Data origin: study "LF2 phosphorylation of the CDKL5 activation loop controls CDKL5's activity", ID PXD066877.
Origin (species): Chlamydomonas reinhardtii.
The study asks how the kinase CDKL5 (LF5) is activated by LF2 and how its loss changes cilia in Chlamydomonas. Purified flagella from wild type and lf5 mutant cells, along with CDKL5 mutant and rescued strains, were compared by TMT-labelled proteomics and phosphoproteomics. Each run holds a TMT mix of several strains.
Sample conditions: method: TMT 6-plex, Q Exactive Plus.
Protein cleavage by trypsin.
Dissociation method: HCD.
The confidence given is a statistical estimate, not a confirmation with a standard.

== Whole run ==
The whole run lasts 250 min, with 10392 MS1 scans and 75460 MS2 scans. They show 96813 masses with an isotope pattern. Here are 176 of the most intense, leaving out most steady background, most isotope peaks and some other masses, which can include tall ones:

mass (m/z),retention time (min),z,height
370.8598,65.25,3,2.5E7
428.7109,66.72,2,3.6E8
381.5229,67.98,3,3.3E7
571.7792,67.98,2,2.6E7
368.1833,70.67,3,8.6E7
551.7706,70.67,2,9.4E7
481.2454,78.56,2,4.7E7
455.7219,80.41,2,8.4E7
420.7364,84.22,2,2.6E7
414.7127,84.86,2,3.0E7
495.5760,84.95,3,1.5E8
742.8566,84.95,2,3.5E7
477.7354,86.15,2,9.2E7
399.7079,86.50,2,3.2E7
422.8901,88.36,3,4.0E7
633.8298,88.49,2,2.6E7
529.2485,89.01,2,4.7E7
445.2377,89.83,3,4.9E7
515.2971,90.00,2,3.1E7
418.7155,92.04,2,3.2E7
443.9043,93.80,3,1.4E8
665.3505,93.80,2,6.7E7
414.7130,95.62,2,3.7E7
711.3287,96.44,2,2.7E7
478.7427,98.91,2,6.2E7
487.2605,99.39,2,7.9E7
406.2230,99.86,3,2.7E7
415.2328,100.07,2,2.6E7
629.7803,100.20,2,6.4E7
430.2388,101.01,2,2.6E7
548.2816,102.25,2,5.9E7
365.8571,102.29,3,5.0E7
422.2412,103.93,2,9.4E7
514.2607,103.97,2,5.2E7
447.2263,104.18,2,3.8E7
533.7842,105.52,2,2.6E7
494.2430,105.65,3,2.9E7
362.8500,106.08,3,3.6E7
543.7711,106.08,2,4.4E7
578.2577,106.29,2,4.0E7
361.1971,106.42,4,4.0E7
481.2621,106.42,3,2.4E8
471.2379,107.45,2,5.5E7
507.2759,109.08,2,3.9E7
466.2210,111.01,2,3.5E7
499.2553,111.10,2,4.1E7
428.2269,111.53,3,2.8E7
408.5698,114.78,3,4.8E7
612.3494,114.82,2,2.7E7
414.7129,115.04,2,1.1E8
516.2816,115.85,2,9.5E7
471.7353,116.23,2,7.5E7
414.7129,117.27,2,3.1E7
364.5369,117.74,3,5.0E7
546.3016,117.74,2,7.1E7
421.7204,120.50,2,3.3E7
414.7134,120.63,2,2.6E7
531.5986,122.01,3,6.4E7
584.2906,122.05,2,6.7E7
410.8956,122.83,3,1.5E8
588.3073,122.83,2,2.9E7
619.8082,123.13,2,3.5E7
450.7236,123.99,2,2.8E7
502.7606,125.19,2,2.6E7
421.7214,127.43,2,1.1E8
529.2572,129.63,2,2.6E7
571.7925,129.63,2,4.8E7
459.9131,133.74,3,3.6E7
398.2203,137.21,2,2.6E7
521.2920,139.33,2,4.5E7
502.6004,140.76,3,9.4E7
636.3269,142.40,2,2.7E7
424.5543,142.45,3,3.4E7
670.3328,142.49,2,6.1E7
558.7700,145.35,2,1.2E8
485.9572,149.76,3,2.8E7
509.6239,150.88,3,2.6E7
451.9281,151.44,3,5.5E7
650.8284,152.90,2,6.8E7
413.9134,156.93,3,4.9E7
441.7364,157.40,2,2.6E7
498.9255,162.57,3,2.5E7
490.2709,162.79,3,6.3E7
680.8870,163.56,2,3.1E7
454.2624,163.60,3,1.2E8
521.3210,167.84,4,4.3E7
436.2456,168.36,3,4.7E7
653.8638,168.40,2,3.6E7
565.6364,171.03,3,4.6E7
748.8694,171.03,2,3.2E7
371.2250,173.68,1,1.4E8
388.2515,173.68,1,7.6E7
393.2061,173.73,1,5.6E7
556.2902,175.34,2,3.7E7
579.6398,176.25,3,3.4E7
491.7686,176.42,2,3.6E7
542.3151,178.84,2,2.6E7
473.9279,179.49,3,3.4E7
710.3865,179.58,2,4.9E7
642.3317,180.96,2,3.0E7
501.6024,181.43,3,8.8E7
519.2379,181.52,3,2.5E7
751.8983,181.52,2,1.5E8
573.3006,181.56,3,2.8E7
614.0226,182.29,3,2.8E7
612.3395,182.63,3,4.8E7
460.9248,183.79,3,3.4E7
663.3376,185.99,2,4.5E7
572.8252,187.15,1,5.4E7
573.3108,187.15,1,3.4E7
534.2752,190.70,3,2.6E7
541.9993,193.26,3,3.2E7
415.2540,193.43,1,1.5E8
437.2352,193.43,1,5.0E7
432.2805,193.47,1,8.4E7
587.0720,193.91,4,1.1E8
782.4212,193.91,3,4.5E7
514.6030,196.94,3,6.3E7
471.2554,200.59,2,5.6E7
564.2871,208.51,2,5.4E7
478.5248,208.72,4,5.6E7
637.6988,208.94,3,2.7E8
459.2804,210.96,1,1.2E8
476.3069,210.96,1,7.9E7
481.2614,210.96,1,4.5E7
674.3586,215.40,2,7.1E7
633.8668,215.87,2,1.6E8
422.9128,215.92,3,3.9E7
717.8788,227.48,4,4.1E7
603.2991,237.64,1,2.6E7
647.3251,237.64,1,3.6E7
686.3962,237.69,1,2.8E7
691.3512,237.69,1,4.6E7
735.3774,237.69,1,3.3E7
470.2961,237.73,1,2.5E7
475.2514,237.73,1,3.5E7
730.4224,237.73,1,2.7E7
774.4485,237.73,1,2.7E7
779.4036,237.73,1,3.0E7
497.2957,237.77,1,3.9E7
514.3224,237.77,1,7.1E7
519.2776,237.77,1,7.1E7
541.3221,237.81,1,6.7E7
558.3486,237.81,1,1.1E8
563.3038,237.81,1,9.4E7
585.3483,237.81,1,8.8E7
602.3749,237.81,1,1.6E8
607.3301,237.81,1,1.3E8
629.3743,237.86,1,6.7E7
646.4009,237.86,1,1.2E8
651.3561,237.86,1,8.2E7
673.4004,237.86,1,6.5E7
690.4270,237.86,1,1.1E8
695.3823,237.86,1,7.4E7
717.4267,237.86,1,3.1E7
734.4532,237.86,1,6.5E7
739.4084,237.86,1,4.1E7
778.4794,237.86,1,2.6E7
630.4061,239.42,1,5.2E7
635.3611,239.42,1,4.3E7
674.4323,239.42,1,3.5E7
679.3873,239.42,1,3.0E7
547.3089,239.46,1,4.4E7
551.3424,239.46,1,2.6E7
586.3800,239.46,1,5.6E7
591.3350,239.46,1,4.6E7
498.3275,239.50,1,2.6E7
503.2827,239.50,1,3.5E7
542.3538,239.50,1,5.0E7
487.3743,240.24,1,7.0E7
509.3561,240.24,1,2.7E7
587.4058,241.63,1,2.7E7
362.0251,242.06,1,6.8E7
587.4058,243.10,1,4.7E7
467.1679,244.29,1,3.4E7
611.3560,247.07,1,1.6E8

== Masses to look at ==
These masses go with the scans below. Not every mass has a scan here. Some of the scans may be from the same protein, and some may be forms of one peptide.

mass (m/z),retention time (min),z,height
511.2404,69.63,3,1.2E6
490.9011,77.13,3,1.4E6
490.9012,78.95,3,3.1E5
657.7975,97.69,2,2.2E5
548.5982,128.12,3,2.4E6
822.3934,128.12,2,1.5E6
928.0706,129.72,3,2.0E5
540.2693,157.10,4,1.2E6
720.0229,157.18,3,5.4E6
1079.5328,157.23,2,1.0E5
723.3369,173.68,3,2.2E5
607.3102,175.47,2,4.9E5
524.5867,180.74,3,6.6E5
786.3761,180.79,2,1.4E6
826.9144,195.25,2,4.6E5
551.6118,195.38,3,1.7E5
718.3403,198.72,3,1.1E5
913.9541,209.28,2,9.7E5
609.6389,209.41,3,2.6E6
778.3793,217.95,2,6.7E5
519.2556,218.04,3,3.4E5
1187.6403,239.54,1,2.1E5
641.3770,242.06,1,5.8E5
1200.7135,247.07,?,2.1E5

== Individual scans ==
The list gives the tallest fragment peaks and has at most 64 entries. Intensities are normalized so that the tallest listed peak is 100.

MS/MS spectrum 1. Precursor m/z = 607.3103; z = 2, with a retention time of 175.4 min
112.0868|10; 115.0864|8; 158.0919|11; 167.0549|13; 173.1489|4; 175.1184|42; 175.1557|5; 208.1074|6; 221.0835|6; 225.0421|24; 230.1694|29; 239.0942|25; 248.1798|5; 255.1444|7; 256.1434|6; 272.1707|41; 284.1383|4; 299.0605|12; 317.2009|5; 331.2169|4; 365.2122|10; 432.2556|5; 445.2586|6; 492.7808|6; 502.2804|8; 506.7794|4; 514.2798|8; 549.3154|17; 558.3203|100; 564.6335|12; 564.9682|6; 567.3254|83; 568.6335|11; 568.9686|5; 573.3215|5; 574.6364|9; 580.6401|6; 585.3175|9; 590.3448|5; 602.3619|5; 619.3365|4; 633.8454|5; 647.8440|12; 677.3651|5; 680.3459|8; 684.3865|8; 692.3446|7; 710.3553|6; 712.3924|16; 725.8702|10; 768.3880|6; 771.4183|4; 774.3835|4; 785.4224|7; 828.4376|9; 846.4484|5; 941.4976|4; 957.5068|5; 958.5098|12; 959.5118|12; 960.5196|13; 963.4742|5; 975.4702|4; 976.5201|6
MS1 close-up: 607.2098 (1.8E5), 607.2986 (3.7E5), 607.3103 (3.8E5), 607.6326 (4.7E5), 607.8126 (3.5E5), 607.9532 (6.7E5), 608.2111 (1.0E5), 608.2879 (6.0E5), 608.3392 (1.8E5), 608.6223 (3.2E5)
Sequence: [+229.1629]-TNS[+79.9663]AVSGLR, 99%
What each peak is:
ion	m/z
parent-H3PO4++	558.3203
y1	175.1184
tag ion	230.1694
y1-NH3	158.0919
immonium R-NH3	112.0868
b4-H3PO4	585.3175
b7-H3PO4	828.4376
b3-H3PO4	514.2798
b5-H3PO4	684.3865
y8-H3PO4	785.4224
b2	445.2586
y6	602.3619
y4	432.2556
b1	331.2169
b6-H3PO4	771.4183

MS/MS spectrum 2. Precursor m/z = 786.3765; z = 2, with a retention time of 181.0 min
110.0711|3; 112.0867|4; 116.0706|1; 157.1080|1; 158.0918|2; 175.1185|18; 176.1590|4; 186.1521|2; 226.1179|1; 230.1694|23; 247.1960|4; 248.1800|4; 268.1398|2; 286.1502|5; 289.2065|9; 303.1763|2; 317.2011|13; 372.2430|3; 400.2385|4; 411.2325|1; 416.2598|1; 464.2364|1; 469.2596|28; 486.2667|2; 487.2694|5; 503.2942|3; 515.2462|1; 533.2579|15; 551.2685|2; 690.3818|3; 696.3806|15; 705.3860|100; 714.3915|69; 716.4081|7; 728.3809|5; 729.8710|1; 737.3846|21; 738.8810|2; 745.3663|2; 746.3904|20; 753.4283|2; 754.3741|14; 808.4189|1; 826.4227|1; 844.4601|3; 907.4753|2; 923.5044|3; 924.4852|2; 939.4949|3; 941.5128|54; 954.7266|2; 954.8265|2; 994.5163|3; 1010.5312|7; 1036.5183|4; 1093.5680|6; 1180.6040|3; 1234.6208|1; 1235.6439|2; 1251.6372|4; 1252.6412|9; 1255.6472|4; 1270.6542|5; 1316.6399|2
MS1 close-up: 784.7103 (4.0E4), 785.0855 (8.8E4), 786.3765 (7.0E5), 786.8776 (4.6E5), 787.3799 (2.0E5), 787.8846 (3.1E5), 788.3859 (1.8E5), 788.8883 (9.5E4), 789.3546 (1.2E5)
Sequence: [+229.1629]-SM[+15.9949]S[+79.9663]PGAGGVSLQR, 99%
What each peak is:
ion	m/z
y10	941.5128
tag ion	230.1694
parent-H3PO4++	737.3846
y1	175.1185
b3-H3PO4	533.2579
parent-CH4SO++	754.3741
b1	317.2011
a1	289.2065
y7	716.4081
y11-H3PO4	1010.5312
y2-NH3	286.1502
immonium R-NH3	112.0867
b2-CH4SO	400.2385
y9	844.4601
y10-H2O	923.5044
y4	503.2942
y1-NH3	158.0918
y4-NH3	486.2667
y10-NH3	924.4852
y2	303.1763
y1-H2O	157.1080
b2	464.2364
internal-PGA	226.1179
y3	416.2598

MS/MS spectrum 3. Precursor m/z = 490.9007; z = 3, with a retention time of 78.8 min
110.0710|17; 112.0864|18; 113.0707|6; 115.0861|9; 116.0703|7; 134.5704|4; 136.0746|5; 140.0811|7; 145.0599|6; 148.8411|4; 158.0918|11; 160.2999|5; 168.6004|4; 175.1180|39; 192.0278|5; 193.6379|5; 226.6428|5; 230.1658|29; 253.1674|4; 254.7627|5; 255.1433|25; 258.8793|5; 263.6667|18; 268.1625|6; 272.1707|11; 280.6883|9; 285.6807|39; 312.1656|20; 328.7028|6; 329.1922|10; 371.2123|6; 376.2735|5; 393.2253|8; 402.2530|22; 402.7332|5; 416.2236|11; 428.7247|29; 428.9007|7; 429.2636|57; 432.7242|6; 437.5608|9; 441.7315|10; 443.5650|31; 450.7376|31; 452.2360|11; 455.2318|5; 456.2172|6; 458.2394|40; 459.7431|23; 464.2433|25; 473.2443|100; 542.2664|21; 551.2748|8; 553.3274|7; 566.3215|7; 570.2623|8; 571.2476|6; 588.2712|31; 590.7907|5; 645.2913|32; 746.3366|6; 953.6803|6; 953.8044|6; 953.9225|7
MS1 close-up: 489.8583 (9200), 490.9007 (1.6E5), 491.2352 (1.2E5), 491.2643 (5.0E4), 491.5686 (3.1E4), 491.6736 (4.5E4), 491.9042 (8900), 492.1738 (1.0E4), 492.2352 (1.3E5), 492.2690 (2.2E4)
Sequence: [+229.1629]-RTT[+79.9663]GTGDGSGPR, 75%; alternatively [+229.1629]-RT[+79.9663]TGTGDGSGPR, 25%
What each peak is (first sequence):
ion	m/z
y5	473.2443
parent-H3PO4+++	458.2394
b3-H3PO4++	285.6807
y1	175.1180
y7	645.2913
y6	588.2712
b7-H3PO4++	450.7376
y2-NH3	255.1433
y3-NH3	312.1656
immonium R-NH3	112.0864
y1-NH3	158.0918
y4	416.2236
y2	272.1707
y3	329.1922
b6-H3PO4++	393.2253
b10-H3PO4++	551.2748
y6-H2O	570.2623
internal-GS	145.0599
y5-NH3	456.2172
y6-NH3	571.2476
y8	746.3366
y5-H2O	455.2318
b1++	193.6379

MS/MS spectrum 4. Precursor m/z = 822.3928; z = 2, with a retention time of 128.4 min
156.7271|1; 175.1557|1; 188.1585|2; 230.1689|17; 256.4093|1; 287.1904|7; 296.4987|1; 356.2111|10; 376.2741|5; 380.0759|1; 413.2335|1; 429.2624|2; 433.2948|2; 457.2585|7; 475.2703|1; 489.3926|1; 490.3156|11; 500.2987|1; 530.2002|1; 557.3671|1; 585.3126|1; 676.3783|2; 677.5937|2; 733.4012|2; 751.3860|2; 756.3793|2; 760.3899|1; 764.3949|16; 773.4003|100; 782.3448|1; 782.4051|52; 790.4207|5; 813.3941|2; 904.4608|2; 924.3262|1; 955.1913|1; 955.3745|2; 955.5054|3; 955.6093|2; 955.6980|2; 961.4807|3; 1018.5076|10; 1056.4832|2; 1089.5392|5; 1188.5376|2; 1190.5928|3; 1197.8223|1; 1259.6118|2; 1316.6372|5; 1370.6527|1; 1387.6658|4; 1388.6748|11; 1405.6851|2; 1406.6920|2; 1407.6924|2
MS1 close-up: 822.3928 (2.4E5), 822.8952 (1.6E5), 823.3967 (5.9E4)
Sequence: [+229.1629]-GS[+79.9663]TAGGGGGGGEGGK[+229.1629], 98%
What each peak is:
ion	m/z
parent-H3PO4++	773.4003
tag ion	230.1689
y3	490.3156
b2-H3PO4	356.2111
y11	1018.5076
b3-H3PO4	457.2585
b1	287.1904
y1	376.2741
y12	1089.5392
y7	790.4207
y13	1190.5928
y10	961.4807
y9	904.4608
b8-H3PO4	756.3793
y5	676.3783
y2	433.2948
y14-H3PO4	1259.6118
y6	733.4012
b12-H3PO4	1056.4832
b5-H3PO4	585.3126

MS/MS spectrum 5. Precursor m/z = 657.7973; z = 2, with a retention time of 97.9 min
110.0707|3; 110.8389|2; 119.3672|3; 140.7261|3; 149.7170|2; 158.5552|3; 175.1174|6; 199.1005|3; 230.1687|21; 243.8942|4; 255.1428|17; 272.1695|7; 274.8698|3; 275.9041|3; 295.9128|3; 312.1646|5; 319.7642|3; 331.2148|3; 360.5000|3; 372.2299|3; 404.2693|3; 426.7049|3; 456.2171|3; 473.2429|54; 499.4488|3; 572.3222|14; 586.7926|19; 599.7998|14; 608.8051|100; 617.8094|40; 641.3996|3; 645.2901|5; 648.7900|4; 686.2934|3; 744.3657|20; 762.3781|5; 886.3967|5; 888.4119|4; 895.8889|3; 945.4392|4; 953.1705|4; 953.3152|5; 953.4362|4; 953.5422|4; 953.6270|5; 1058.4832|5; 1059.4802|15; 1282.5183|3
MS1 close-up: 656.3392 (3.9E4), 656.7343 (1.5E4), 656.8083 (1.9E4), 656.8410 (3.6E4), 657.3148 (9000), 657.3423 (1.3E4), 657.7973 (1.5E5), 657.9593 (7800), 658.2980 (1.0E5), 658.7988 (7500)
Sequence: [+229.1629]-TTGT[+79.9663]GDGSGPR, 70%; alternatively [+229.1629]-TT[+79.9663]GTGDGSGPR, 30%
What each peak is (first sequence):
ion	m/z
parent-H3PO4++	608.8051
y5	473.2429
tag ion	230.1687
b6-H3PO4	744.3657
y2-NH3	255.1428
b4-H3PO4	572.3222
y2	272.1695
y1	175.1174
y3-NH3	312.1646
y7	645.2901
y10-H3PO4	886.3967
b9-H3PO4	945.4392
b8-H3PO4	888.4119
parent-H2O++	648.7900
a2	404.2693
y5-NH3	456.2171
b1	331.2148

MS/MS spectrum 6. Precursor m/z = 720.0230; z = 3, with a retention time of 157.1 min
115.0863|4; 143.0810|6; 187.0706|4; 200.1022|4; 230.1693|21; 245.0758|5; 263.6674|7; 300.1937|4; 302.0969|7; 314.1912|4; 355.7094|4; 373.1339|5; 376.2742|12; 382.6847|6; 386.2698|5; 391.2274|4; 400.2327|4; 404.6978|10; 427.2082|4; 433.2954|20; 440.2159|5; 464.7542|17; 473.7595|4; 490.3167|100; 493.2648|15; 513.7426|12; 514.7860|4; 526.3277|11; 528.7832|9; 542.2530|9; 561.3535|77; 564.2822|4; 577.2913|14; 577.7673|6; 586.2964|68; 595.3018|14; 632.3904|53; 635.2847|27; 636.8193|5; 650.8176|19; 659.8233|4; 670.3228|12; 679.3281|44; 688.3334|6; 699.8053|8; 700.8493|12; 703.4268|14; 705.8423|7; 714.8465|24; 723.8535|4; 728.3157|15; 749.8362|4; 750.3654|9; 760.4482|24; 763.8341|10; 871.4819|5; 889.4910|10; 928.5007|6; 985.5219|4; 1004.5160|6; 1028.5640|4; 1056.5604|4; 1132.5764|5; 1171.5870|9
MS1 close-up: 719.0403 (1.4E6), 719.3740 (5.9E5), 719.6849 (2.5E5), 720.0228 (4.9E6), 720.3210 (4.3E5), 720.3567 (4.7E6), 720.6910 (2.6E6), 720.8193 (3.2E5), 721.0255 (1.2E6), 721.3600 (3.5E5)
Sequence: [+229.1629]-RAS[+79.9663]TTAEGADEGAAAGGK[+229.1629], 95%; alternatively [+229.1629]-RAST[+79.9663]TAEGADEGAAAGGK[+229.1629], 5%
What each peak is (first sequence):
ion	m/z
y3	490.3167
y4	561.3535
b10-H3PO4++	586.2964
y5	632.3904
b12-H3PO4++	679.3281
b10++	635.2847
y7	760.4482
b13-H3PO4++	714.8465
tag ion	230.1693
y2	433.2954
b11-H3PO4++	650.8176
b7-H3PO4++	464.7542
b12++	728.3157
b8-H3PO4++	493.2648
y6	703.4268
b7++	513.7426
y1	376.2742
b3-H3PO4	526.3277
y8	889.4910
b5-H2O++	404.6978
b13++	763.8341
b8++	542.2530
b10-H3PO4	1171.5870
b9-H3PO4++	528.7832
b14-H3PO4++	750.3654
b11++	699.8053
internal-DEG	302.0969
b3-H3PO4++	263.6674
internal-AA	143.0810
b9++	577.7673
b7-H3PO4	928.5007
y9	1004.5160
b6-H2O++	440.2159
y8-H2O	871.4819
b1	386.2698
internal-EGAD	373.1339
internal-DE	245.0758
y11	1132.5764
internal-AA-CO	115.0863
internal-EG	187.0706
b8-H3PO4	985.5219
b4-H3PO4++	314.1912
b9-H3PO4	1056.5604
internal-GAA	200.1022
b6-H3PO4++	400.2327

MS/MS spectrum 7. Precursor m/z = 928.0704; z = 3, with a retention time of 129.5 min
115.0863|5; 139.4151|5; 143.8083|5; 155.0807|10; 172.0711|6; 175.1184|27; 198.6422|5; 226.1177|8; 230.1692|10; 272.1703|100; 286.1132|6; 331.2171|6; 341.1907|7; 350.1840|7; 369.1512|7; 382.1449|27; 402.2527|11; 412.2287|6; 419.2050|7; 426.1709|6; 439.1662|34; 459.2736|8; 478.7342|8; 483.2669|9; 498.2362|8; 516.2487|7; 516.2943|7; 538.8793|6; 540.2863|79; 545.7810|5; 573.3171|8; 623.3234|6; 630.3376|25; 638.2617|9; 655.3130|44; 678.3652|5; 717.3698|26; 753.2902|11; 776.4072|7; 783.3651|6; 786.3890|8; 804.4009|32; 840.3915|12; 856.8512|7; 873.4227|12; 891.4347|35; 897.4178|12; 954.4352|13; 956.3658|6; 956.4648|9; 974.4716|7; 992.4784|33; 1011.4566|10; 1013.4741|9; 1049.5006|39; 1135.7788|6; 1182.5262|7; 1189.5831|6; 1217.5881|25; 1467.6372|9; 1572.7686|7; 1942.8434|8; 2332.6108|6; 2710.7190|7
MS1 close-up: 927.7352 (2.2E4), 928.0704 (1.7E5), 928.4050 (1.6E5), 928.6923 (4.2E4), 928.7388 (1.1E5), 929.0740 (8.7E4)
Sequence: [+229.1629]-TAGGGGSSSTGPAGGGGGGGGGGGGGAN[+0.9840]GAAS[+79.9663]PR, 90%
What each peak is:
ion	m/z
y2	272.1703
y6-H3PO4	540.2863
y7-H3PO4	655.3130
b11	1049.5006
b9	891.4347
y3	439.1662
b10	992.4784
b8	804.4009
y1	175.1184
b7	717.3698
b6	630.3376
b13	1217.5881
y12-H3PO4	954.4352
b9-H2O	873.4227
y10-H3PO4	840.3915
y11-H3PO4	897.4178
y7	753.2902
b2	402.2527
internal-GP	155.0807
y13-H3PO4	1011.4566
tag ion	230.1692
y6	638.2617
y5-H3PO4	483.2669
y21-H3PO4	1467.6372
b5	573.3171
b8-H2O	786.3890
internal-GPA	226.1177
b3	459.2736
b10-H2O	974.4716
a8	776.4072
y3-H3PO4	341.1907
y16-H3PO4	1182.5262
b4	516.2943
y9-H3PO4	783.3651
y4-H3PO4	412.2287
internal-GGG	172.0711
b1	331.2171

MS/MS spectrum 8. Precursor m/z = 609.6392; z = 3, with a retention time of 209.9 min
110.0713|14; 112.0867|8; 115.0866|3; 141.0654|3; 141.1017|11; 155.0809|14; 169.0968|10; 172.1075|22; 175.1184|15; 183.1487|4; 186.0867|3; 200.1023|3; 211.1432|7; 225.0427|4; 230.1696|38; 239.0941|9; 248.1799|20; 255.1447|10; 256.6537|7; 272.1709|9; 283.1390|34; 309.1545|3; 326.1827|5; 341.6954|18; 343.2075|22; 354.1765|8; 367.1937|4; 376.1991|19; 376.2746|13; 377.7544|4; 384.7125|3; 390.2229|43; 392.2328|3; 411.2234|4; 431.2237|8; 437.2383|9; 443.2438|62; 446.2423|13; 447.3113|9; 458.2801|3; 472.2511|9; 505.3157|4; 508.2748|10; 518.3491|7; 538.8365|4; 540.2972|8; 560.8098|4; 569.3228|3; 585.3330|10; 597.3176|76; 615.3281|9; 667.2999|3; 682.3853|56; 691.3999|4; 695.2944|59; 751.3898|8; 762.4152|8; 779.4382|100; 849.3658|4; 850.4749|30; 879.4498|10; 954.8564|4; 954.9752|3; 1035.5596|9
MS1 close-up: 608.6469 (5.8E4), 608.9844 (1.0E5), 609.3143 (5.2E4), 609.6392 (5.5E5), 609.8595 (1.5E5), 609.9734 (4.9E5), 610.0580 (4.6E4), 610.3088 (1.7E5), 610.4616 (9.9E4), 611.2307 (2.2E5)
Sequence: [+229.1629]-SGS[+79.9663]PGPGQAPPLEAPR, 95%; alternatively [+229.1629]-S[+79.9663]GSPGPGQAPPLEAPR, 5%
What each peak is (first sequence):
ion	m/z
y7	779.4382
b5-H3PO4	597.3176
b3-H3PO4	443.2438
b5	695.2944
y6	682.3853
y7++	390.2229
tag ion	230.1696
internal-PGQ	283.1390
y8	850.4749
y3	343.2075
y3++	172.1075
y6++	341.6954
y1	175.1184
internal-PG	155.0809
internal-AP-CO	141.1017
y2-NH3	255.1447
y5	585.3330
internal-AP	169.0968
b8-H3PO4	879.4498
internal-PPLEA	508.2748
y4	472.2511
y2	272.1709
y10	1035.5596
internal-PPLE	437.2383
b4-H3PO4	540.2972
b7-H3PO4	751.3898
internal-PGQA	354.1765
y7-NH3	762.4152
immonium R-NH3	112.0867
internal-PL	211.1432
y3-NH3	326.1827
internal-PL-CO	183.1487
internal-PLEA	411.2234
b7	849.3658
a5	667.2999
internal-PGPG	309.1545
internal-GQ	186.0867
internal-QA	200.1023

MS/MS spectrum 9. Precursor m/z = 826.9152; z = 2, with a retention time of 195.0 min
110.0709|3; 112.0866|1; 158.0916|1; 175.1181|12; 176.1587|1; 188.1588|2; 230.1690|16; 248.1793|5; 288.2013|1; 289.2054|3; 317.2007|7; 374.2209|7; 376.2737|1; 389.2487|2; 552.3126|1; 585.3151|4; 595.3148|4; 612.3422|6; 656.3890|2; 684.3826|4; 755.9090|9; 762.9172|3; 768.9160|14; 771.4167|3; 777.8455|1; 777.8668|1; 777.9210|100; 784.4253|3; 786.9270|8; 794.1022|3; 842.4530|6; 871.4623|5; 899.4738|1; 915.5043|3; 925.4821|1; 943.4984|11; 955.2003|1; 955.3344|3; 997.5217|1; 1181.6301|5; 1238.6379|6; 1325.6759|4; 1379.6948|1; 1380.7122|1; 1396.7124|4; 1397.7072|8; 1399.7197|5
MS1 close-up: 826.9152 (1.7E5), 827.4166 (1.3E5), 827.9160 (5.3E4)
Sequence: [+229.1629]-SGPGGVSATPGS[+79.9663]TIR, 90%
What each peak is:
ion	m/z
parent-H3PO4++	777.9210
tag ion	230.1690
y1	175.1181
b9	943.4984
b1	317.2007
b2	374.2209
y6-H3PO4	612.3422
b8	842.4530
y14-H3PO4	1238.6379
y13-H3PO4	1181.6301
y9-H3PO4	871.4623
b6	684.3826
b5	585.3151
b7	771.4167
a1	289.2054
a9	915.5043
y8-H3PO4	784.4253
a6	656.3890
y3	389.2487
b14-H3PO4	1380.7122
y1-NH3	158.0916
y2	288.2013
immonium R-NH3	112.0866
b9-H2O	925.4821

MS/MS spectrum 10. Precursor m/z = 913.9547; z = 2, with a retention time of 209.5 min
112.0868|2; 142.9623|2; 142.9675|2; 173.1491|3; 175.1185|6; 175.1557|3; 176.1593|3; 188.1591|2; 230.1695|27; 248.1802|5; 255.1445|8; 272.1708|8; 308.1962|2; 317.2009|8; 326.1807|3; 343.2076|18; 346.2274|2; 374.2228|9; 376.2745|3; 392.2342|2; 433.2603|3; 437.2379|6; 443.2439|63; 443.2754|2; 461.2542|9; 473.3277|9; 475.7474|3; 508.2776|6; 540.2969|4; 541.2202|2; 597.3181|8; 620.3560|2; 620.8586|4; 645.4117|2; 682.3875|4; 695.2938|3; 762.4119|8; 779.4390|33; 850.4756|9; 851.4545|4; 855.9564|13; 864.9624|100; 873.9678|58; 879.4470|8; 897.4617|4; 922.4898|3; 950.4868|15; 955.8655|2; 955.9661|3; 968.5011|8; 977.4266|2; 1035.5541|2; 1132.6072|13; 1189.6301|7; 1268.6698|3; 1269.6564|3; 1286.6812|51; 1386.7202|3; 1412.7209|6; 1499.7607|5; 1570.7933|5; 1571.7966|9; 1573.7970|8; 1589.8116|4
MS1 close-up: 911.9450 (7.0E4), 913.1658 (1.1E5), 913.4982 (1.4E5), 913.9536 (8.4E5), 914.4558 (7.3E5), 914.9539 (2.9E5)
Same neutral mass as scan 8, in a different charge state and at about the same time. The peaks in common include scan 8's b5, y1, y2, y3, y6, y7, y8 and y10.
Sequence: [+229.1629]-SGS[+79.9663]PGPGQAPPLEAPR, 99%
What each peak is:
ion	m/z
parent-H3PO4++	864.9624
b3-H3PO4	443.2439
y13	1286.6812
y7	779.4390
tag ion	230.1695
y3	343.2076
b9-H3PO4	950.4868
y11	1132.6072
y8	850.4756
b2	374.2228
b8-H3PO4	879.4470
b1	317.2009
y2-NH3	255.1445
b5-H3PO4	597.3181
y2	272.1708
y7-NH3	762.4119
y12	1189.6301
y1	175.1185
internal-PPLE	437.2379
y15-H3PO4	1412.7209
internal-PPLEA	508.2776
y6	682.3875
b4-H3PO4	540.2969
b13-H3PO4	1386.7202
y3-NH3	326.1807
b5	695.2938
y13-NH3	1269.6564
y13-H2O	1268.6698
b8	977.4266
a2	346.2274
immonium R-NH3	112.0868
b3	541.2202
internal-PPL	308.1962
y10	1035.5541

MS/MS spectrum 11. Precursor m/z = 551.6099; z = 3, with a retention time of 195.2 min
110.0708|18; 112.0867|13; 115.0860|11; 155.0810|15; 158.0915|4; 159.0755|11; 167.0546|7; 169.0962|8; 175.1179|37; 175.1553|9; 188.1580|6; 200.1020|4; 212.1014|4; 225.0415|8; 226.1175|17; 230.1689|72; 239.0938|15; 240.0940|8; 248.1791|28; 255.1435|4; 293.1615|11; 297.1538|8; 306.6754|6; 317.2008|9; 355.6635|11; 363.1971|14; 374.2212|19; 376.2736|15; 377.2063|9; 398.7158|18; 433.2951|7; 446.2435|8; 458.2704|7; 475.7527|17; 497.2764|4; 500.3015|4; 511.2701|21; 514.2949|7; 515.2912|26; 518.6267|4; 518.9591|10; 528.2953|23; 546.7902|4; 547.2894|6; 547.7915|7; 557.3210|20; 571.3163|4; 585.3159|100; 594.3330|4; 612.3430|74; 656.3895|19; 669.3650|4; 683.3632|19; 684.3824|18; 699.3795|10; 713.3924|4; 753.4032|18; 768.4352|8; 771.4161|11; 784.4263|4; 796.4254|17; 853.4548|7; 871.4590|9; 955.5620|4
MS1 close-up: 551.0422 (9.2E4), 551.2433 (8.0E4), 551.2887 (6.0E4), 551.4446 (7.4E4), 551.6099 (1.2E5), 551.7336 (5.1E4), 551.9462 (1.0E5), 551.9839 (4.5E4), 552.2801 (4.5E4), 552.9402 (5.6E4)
Same neutral mass as scan 9, at another charge and at about the same time. Shared peaks include that scan's b1, b2, b5, b6, b7 and y1.
Sequence: [+229.1629]-SGPGGVSATPGS[+79.9663]TIR, 70%; alternatively [+229.1629]-SGPGGVSATPGST[+79.9663]IR, 30%
What each peak is (first sequence):
ion	m/z
b5	585.3159
y6-H3PO4	612.3430
tag ion	230.1689
y1	175.1179
y5-H3PO4	515.2912
b4	528.2953
a5	557.3210
a6	656.3895
b2	374.2212
b7-H2O	753.4032
b6	684.3824
internal-GP	155.0810
immonium R-NH3	112.0867
b7	771.4161
internal-SA	159.0755
y6++	355.6635
b1	317.2008
y9-H3PO4	871.4590
y4-H3PO4	458.2704
y6-H3PO4++	306.6754
y7-H3PO4	713.3924
a4	500.3015
internal-GPG	212.1014
y8-H3PO4	784.4263
y1-NH3	158.0915

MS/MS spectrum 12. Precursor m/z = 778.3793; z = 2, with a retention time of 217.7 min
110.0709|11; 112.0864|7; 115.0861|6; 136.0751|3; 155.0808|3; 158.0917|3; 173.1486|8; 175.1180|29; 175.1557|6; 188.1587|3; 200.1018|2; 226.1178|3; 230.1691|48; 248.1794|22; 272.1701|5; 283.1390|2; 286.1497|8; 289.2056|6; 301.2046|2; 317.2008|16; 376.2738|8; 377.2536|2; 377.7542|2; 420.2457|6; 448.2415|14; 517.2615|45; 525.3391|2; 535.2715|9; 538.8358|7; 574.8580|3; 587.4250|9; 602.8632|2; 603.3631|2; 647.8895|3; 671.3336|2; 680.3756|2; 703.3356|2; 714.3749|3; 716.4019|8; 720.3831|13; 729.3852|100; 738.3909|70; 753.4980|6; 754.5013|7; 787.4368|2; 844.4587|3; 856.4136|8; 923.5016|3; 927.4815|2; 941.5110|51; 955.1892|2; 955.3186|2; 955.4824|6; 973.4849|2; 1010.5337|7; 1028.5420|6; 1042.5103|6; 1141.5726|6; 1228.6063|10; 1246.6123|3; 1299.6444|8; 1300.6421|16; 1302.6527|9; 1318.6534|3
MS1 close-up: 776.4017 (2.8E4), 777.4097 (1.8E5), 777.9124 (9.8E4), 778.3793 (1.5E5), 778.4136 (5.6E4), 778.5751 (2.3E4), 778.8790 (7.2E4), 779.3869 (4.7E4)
Against scan 2, this peptide measures about 15.99 Da lighter. The peaks in common include scan 2's b1, y1, y7, y9 and y10. Shifted by that mass: scan 2's b2 to 448.2415.
Sequence: [+229.1629]-SMS[+79.9663]PGAGGVSLQR, 99%
What each peak is:
ion	m/z
parent-H3PO4++	729.3852
y10	941.5110
tag ion	230.1691
b3-H3PO4	517.2615
y1	175.1180
b1	317.2008
b2	448.2415
y7	716.4019
y2-NH3	286.1497
b8-H3PO4	856.4136
y11-H3PO4	1010.5337
immonium R-NH3	112.0864
b9-H3PO4	955.4824
y12-H3PO4	1141.5726
a2	420.2457
a1	289.2056
b10-H3PO4	1042.5103
y1-NH3	158.0917
y9	844.4587
y10-H2O	923.5016
internal-PG	155.0808
internal-PGA	226.1178
b5-H3PO4	671.3336
internal-PGAG	283.1390
y8	787.4368

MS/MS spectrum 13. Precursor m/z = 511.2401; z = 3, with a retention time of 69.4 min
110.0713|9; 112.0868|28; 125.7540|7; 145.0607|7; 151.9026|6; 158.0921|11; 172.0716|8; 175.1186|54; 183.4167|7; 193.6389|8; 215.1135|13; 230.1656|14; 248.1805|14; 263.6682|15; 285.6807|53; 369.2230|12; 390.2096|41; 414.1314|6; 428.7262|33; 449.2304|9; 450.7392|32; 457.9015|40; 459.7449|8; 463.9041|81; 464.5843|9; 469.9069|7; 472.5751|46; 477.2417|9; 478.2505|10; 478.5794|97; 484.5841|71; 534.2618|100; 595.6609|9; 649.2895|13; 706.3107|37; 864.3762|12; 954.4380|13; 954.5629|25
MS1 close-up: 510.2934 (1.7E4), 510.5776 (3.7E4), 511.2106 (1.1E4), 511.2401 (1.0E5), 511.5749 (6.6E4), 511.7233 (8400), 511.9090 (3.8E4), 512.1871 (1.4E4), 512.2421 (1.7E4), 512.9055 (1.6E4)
Sequence: [+229.1629]-RTT[+79.9663]GTGDGSGTGR, 70%; alternatively [+229.1629]-RT[+79.9663]TGTGDGSGTGR, 25%
What each peak is (first sequence):
ion	m/z
y6	534.2618
parent-H3PO4+++	478.5794
y1	175.1186
b3-H3PO4++	285.6807
y4	390.2096
y8	706.3107
b7-H3PO4++	450.7392
immonium R-NH3	112.0868
y2-NH3	215.1135
y7	649.2895
y10	864.3762
y1-NH3	158.0921
y5	477.2417
b1++	193.6389
internal-GS	145.0607

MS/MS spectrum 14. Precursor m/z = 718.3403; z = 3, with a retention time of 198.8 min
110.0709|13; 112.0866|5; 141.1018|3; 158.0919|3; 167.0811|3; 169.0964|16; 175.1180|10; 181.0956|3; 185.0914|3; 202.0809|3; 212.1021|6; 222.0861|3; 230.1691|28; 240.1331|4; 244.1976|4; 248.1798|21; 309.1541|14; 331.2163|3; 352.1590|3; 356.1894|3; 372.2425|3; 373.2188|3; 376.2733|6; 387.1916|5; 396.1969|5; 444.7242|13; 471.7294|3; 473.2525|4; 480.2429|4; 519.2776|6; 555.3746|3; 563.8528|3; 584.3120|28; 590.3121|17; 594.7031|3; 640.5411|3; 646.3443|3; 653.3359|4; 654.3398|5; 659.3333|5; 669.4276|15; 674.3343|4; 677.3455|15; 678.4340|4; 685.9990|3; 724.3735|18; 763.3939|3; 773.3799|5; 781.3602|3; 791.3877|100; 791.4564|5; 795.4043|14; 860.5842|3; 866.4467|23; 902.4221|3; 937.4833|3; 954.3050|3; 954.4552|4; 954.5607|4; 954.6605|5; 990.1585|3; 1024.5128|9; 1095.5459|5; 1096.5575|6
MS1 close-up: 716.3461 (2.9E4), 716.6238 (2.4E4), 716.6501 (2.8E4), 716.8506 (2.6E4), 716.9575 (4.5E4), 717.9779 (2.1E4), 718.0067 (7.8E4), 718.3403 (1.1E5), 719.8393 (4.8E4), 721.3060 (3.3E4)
Sequence: [+229.1629]-TMGASNPAASAAAAS[+79.9663]PNPTR as its M+1 isotope, 99%
What each peak is:
ion	m/z
b6	791.3877
y5	584.3120
tag ion	230.1691
y9-H3PO4	866.4467
y7-H3PO4	724.3735
b4	590.3121
internal-PA	169.0964
b5	677.3455
y8-H3PO4	795.4043
internal-PNP	309.1541
y1	175.1180
y11-H3PO4	1024.5128
internal-NP	212.1021
b3	519.2776
y12-H3PO4 iso1	1096.5575
y6-H3PO4 iso1	654.3398
b6-H2O	773.3799
b5-H2O	659.3333
immonium R-NH3	112.0866
y12-H3PO4	1095.5459
internal-PAA	240.1331
y6-H3PO4	653.3359
b1	331.2163
y10-H3PO4	937.4833
internal-SN	202.0809
y3-NH3	356.1894
a6	763.3939
y1-NH3	158.0919
internal-PA-CO	141.1018
y3	373.2188

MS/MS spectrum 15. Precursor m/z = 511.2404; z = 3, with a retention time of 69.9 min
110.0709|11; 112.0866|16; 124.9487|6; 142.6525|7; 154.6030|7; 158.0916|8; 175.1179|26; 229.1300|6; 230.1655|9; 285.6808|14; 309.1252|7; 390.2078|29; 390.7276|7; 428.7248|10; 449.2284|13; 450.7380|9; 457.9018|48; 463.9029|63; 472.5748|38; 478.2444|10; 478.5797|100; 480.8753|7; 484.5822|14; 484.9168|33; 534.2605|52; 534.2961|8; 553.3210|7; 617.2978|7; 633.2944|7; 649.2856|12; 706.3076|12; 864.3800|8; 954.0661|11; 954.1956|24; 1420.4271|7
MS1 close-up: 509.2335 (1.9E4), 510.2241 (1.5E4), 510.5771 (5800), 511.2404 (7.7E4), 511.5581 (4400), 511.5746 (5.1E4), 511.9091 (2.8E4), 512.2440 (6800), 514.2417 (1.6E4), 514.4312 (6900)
Sequence: [+229.1629]-RTT[+79.9663]GTGDGSGTGR, 60%; alternatively [+229.1629]-RT[+79.9663]TGTGDGSGTGR, 35%
What each peak is (first sequence):
ion	m/z
parent-H3PO4+++	478.5797
y6	534.2605
y4	390.2078
y1	175.1179
immonium R-NH3	112.0866
b3-H3PO4++	285.6808
y7	649.2856
y8	706.3076
b7-H3PO4++	450.7380
y1-NH3	158.0916
y10	864.3800

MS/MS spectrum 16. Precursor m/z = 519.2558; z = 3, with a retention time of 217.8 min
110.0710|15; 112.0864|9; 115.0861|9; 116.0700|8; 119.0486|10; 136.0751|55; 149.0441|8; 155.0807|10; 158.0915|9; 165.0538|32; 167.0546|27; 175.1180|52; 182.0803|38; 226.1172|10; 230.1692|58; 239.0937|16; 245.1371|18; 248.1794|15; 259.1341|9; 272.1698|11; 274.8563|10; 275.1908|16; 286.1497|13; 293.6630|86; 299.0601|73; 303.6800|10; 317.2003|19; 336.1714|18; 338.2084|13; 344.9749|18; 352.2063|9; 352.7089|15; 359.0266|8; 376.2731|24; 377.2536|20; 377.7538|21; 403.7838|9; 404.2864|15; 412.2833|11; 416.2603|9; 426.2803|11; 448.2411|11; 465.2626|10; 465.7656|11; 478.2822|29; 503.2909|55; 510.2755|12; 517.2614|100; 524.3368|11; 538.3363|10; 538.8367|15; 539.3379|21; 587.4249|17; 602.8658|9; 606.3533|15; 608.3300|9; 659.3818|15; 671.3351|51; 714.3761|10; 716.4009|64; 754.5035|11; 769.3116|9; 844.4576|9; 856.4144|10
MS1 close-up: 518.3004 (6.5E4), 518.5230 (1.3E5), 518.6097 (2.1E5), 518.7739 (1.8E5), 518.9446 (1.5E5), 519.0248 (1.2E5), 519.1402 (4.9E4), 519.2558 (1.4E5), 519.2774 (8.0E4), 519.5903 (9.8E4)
The same neutral mass as scan 12, in a different charge state and at about the same time. The peaks in common include that scan's b1, b2, y1, y7 and y9.
Sequence: [+229.1629]-SMS[+79.9663]PGAGGVSLQR, 99%
What each peak is:
ion	m/z
b3-H3PO4	517.2614
y7	716.4009
tag ion	230.1692
y4	503.2909
y1	175.1180
b5-H3PO4	671.3351
b1	317.2003
y6	659.3818
y2-NH3	286.1497
b2	448.2411
b8-H3PO4	856.4144
internal-PGA	226.1172
b5	769.3116
y3	416.2603
immonium R-NH3	112.0864
y1-NH3	158.0915
y9	844.4576

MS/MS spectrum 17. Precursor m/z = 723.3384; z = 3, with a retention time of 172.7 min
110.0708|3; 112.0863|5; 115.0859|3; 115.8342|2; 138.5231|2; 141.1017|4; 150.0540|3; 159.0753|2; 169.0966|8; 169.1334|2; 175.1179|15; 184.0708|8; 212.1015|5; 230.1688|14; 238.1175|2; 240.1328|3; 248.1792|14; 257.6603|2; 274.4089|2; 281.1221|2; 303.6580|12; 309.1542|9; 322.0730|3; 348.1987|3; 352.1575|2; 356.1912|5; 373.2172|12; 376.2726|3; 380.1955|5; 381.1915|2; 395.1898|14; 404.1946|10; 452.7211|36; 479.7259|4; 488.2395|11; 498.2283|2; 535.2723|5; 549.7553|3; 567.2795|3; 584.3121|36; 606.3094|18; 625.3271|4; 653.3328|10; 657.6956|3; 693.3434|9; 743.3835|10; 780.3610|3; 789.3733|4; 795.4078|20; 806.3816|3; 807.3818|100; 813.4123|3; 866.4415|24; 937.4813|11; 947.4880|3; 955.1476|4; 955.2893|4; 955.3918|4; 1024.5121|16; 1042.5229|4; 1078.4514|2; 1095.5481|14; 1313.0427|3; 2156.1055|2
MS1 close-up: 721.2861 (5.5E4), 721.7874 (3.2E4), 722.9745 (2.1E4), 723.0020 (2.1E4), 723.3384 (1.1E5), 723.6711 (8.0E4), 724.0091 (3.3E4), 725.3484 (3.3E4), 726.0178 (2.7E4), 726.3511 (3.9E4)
Sequence: [+229.1629]-TM[+15.9949]GASNPAASAAAAS[+79.9663]PNPTR, 99%
What each peak is:
ion	m/z
b6	807.3818
y5	584.3121
y9-H3PO4	866.4415
y8-H3PO4	795.4078
b4	606.3094
y11-H3PO4	1024.5121
y1	175.1179
tag ion	230.1688
y12-H3PO4	1095.5481
y3	373.2172
y10-H3PO4	937.4813
b6-CH4SO	743.3835
y6-H3PO4	653.3328
b5	693.3434
internal-PNP	309.1542
internal-PA	169.0966
y3-NH3	356.1912
b3	535.2723
internal-NP	212.1015
immonium R-NH3	112.0863
internal-PA-CO	141.1017
b6-H2O	789.3733
internal-PAA	240.1328
internal-AS	159.0753

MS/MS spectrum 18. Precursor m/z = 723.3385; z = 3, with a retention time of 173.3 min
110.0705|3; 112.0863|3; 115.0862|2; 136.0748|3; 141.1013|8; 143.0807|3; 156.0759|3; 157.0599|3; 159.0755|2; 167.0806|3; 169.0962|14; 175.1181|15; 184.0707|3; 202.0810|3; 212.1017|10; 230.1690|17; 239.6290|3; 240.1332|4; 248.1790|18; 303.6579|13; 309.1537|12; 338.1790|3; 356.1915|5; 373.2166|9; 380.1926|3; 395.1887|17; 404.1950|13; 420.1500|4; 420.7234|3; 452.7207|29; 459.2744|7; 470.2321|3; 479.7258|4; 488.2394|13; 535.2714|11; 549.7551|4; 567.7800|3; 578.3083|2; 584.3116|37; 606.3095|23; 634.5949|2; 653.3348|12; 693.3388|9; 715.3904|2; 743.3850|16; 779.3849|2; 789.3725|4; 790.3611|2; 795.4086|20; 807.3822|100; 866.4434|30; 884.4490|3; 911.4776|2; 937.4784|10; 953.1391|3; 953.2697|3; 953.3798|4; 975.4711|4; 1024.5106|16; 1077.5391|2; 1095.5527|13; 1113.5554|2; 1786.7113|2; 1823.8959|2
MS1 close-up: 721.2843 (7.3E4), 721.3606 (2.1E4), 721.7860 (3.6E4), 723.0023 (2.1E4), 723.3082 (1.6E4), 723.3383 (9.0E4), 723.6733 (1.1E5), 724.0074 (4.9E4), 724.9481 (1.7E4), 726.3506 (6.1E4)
The same precursor as scan 17. Shared peaks include scan 17's b3, b4, b5, b6, y1, y3 and y5.
Sequence: [+229.1629]-TM[+15.9949]GASNPAASAAAAS[+79.9663]PNPTR, 99%
What each peak is:
ion	m/z
b6	807.3822
y5	584.3116
y9-H3PO4	866.4434
b4	606.3095
y8-H3PO4	795.4086
tag ion	230.1690
b6-CH4SO	743.3850
y11-H3PO4	1024.5106
y1	175.1181
internal-PA	169.0962
y12-H3PO4	1095.5527
internal-PNP	309.1537
y6-H3PO4	653.3348
b3	535.2714
internal-NP	212.1017
y10-H3PO4	937.4784
b5	693.3388
y3	373.2166
internal-PA-CO	141.1013
y3-NH3	356.1915
b6-H2O	789.3725
internal-PAA	240.1332
b8	975.4711
internal-AA	143.0807
immonium R-NH3	112.0863
y4-NH3	470.2321
internal-SN	202.0810
internal-SN-H2O	184.0707
a6	779.3849
internal-AA-CO	115.0862
internal-AS	159.0755
b6-NH3	790.3611
b8-CH4SO	911.4776

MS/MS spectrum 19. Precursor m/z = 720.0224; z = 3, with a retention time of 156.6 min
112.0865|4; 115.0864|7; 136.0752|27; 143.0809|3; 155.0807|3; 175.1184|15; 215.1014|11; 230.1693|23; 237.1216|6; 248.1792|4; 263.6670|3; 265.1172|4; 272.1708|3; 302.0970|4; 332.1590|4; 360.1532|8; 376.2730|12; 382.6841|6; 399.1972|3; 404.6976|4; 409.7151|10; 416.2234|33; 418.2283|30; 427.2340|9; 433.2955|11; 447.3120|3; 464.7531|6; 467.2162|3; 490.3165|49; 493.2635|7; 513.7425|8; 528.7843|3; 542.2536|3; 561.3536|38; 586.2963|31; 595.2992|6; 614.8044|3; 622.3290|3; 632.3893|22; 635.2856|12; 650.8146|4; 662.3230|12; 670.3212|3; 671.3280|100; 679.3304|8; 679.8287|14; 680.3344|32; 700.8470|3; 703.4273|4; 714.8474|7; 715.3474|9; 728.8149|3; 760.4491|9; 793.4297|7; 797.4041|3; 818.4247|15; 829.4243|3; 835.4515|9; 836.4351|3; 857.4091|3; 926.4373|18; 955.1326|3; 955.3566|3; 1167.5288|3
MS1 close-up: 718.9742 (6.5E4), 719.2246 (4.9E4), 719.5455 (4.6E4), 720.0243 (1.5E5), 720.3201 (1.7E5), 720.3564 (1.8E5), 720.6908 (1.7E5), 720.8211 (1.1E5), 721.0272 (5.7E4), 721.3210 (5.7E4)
Same precursor as scan 6. The peaks in common include scan 6's b10++, y1, y2, y3, y4, y5, y6 and y7.
Sequence: [+229.1629]-RAS[+79.9663]TTAEGADEGAAAGGK[+229.1629], 55%; alternatively [+229.1629]-RASTT[+79.9663]AEGADEGAAAGGK[+229.1629], 25%; alternatively [+229.1629]-RAST[+79.9663]TAEGADEGAAAGGK[+229.1629], 15%
What each peak is (first sequence):
ion	m/z
y3	490.3165
y4	561.3536
b10-H3PO4++	586.2963
tag ion	230.1693
y5	632.3893
b10++	635.2856
y1	376.2730
y2	433.2955
b13-H3PO4++ iso1	715.3474
y7	760.4491
b12-H3PO4++	679.3304
b7++	513.7425
b8-H3PO4++	493.2635
b13-H3PO4++	714.8474
b7-H3PO4++	464.7531
y6	703.4273
immonium R-NH3	112.0865
b11-H3PO4++	650.8146
b5-H2O++	404.6976
internal-DEG	302.0970
b3-H3PO4++	263.6670
b9-H3PO4++	528.7843
b8++	542.2536

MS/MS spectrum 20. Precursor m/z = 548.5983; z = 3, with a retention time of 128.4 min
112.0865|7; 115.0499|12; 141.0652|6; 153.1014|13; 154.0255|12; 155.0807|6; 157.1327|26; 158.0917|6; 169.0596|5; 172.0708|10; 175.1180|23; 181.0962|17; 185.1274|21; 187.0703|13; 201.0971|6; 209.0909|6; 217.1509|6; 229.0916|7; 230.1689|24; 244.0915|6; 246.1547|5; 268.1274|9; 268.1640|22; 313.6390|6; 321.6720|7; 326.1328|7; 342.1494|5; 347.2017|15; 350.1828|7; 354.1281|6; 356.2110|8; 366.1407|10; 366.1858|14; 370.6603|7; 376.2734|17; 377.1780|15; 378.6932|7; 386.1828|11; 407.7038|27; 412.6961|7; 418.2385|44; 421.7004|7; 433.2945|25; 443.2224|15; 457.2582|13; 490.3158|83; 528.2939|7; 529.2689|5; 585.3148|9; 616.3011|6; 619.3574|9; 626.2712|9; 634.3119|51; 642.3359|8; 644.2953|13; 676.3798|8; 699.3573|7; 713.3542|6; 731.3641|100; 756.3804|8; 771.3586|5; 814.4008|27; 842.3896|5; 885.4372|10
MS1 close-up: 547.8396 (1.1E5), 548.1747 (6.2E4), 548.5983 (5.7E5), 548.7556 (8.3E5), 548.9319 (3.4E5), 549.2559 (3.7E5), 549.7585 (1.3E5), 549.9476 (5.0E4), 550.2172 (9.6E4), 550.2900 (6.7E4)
Same neutral mass as scan 4, at another charge and at about the same time. Recurring here: that scan's y1, y2, y3 and y5.
Sequence: [+229.1629]-GS[+79.9663]TAGGGGGGGEGGK[+229.1629], 85%; alternatively [+229.1629]-GST[+79.9663]AGGGGGGGEGGK[+229.1629], 10%
What each peak is (first sequence):
ion	m/z
y3	490.3158
y2	433.2945
tag ion	230.1689
y1	376.2734
b3-H3PO4	457.2582
internal-GGG	172.0708
b5-H3PO4	585.3148
b4	626.2712
y4	619.3574
b6-H3PO4	642.3359
b8-H3PO4	756.3804
b2-H3PO4	356.2110
y5	676.3798
b7-H3PO4	699.3573
internal-GGGG	229.0916
b4-H3PO4	528.2939
y2++	217.1509
internal-GGE	244.0915

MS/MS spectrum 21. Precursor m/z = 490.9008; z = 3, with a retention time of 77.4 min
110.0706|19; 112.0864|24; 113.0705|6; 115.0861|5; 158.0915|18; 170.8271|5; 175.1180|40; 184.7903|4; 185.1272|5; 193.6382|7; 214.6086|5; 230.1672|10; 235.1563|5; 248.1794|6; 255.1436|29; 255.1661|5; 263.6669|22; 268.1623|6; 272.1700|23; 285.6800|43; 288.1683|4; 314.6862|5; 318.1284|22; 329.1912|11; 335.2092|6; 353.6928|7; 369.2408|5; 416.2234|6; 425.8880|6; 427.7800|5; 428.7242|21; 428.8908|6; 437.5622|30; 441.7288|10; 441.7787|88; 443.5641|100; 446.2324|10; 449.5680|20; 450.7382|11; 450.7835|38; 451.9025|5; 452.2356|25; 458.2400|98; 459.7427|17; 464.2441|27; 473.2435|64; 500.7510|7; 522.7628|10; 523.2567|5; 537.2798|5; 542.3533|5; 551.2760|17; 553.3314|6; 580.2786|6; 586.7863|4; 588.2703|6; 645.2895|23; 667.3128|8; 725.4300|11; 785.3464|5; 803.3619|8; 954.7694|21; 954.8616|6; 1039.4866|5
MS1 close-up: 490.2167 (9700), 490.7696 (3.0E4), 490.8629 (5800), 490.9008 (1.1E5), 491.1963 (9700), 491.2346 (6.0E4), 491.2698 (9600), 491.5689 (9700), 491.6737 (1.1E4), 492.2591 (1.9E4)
Sequence: [+229.1629]-RT[+79.9663]TGTGDGSGPR, 60%; alternatively [+229.1629]-RTT[+79.9663]GTGDGSGPR, 40%
What each peak is (first sequence):
ion	m/z
parent-H3PO4+++	458.2400
y5	473.2435
b3-H3PO4++	285.6800
y1	175.1180
y2-NH3	255.1436
immonium R-NH3	112.0864
y2	272.1700
y7	645.2895
y1-NH3	158.0915
b10-H3PO4++	551.2760
y3	329.1912
b7-H3PO4++	450.7382
b9-H3PO4++	522.7628
tag ion	230.1672
y9	803.3619
b1++	193.6382
y6	588.2703
y4	416.2234
b2-H3PO4++	235.1563
y9-H2O	785.3464

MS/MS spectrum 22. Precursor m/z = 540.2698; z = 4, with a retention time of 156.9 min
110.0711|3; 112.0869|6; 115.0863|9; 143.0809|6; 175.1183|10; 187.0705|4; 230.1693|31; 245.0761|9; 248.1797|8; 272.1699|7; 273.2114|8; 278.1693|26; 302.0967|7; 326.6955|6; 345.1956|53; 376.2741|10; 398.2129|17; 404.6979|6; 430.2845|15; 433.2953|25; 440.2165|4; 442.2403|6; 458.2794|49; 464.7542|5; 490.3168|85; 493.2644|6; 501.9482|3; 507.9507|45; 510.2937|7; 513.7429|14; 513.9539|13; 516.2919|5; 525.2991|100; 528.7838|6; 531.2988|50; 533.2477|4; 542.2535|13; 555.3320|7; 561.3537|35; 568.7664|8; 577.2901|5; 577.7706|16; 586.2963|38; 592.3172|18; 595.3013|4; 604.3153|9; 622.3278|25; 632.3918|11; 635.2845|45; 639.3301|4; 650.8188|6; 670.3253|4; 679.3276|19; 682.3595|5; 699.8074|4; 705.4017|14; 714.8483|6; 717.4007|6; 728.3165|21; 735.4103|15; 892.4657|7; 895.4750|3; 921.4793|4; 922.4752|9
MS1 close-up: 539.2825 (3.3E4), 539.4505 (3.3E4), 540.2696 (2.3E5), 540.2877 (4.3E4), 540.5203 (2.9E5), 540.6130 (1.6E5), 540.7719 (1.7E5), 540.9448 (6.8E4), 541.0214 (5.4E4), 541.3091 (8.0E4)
Same neutral mass as scan 6, in a different charge state and at about the same time. A modification may sit on another residue here, which would move the fragments between the two sites. Recurring here: scan 6's b10++, b11++, b12++, y1, y2, y3, y4 and y5.
Sequence: [+229.1629]-RASTT[+79.9663]AEGADEGAAAGGK[+229.1629], 55%; alternatively [+229.1629]-RAST[+79.9663]TAEGADEGAAAGGK[+229.1629], 30%; alternatively [+229.1629]-RAS[+79.9663]TTAEGADEGAAAGGK[+229.1629], 15%
What each peak is (first sequence):
ion	m/z
y3	490.3168
b10++	635.2845
b10-H3PO4++	586.2963
y4	561.3537
tag ion	230.1693
y2	433.2953
b12++	728.3165
b12-H3PO4++	679.3276
b9++	577.7706
b7++	513.7429
b8++	542.2535
y5	632.3918
y1	376.2741
b9-H2O++	568.7664
internal-DEG	302.0967
immonium R-NH3	112.0869
b8-H3PO4++	493.2644
b11-H3PO4++	650.8188
b5-H2O++	404.6979
b9-H3PO4++	528.7838
b13-H3PO4++	714.8483
b7-H3PO4++	464.7542
b11++	699.8074
b6-H2O++	440.2165
b8-H2O++	533.2477

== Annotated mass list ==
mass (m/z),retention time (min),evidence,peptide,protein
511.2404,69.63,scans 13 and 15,[+229.1629]-RTT[+79.9663]GTGDGSGTGR (site uncertain),Flagellar associated protein (A0A2K3DV63)
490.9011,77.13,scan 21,[+229.1629]-RT[+79.9663]TGTGDGSGPR (site uncertain),Flagellar associated protein (A0A2K3DV63)
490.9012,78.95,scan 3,[+229.1629]-RTT[+79.9663]GTGDGSGPR (site uncertain),Flagellar associated protein (A0A2K3DV63)
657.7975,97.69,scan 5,[+229.1629]-TTGT[+79.9663]GDGSGPR (site uncertain),Flagellar associated protein (A0A2K3DV63)
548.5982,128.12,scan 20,[+229.1629]-GS[+79.9663]TAGGGGGGGEGGK[+229.1629] (site uncertain),Flagellar associated protein (A0A2K3DV63)
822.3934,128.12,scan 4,[+229.1629]-GS[+79.9663]TAGGGGGGGEGGK[+229.1629],Flagellar associated protein (A0A2K3DV63)
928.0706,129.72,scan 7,[+229.1629]-TAGGGGSSSTGPAGGGGGGGGGGGGGAN[+0.9840]GAAS[+79.9663]PR,Flagellar associated protein (A0A2K3DV63)
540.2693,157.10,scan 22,[+229.1629]-RASTT[+79.9663]AEGADEGAAAGGK[+229.1629] (site uncertain),Flagellar associated protein (A0A2K3DV63)
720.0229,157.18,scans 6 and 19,[+229.1629]-RAS[+79.9663]TTAEGADEGAAAGGK[+229.1629] (site uncertain),Flagellar associated protein (A0A2K3DV63)
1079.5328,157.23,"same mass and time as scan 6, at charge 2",[+229.1629]-RAS[+79.9663]TTAEGADEGAAAGGK[+229.1629] (site uncertain),Flagellar associated protein (A0A2K3DV63)
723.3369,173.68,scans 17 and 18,[+229.1629]-TM[+15.9949]GASNPAASAAAAS[+79.9663]PNPTR,Flagellar associated protein (A0A2K3DV63)
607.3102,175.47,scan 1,[+229.1629]-TNS[+79.9663]AVSGLR,Flagellar associated protein (A0A2K3DV63)
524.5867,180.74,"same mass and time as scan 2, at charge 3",[+229.1629]-SM[+15.9949]S[+79.9663]PGAGGVSLQR,Flagellar associated protein (A0A2K3DV63)
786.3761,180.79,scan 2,[+229.1629]-SM[+15.9949]S[+79.9663]PGAGGVSLQR,Flagellar associated protein (A0A2K3DV63)
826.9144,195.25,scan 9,[+229.1629]-SGPGGVSATPGS[+79.9663]TIR,Flagellar associated protein (A0A2K3DV63)
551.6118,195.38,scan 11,[+229.1629]-SGPGGVSATPGS[+79.9663]TIR (site uncertain),Flagellar associated protein (A0A2K3DV63)
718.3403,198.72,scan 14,[+229.1629]-TMGASNPAASAAAAS[+79.9663]PNPTR as its M+1 isotope,Flagellar associated protein (A0A2K3DV63)
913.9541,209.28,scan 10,[+229.1629]-SGS[+79.9663]PGPGQAPPLEAPR,Flagellar associated protein (A0A2K3DV63)
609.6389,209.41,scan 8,[+229.1629]-SGS[+79.9663]PGPGQAPPLEAPR (site uncertain),Flagellar associated protein (A0A2K3DV63)
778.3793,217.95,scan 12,[+229.1629]-SMS[+79.9663]PGAGGVSLQR,Flagellar associated protein (A0A2K3DV63)
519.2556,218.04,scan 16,[+229.1629]-SMS[+79.9663]PGAGGVSLQR,Flagellar associated protein (A0A2K3DV63)
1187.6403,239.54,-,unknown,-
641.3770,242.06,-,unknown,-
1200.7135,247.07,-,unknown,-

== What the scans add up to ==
- Scans 1, 2, 3, 4, 5, 6, 7, 8, 9, 10, 11, 12, 13, 14, 15, 16, 17, 18, 19, 20, 21 and 22: 11 peptides of Flagellar associated protein (CHLRE_03g144887v5, A0A2K3DV63). These scans cover residues 113-121, 738-752, 830-844, 846-879, 1371-1383, 2496-2513, 2681-2700 and 2722-2762 of its 2974 residues.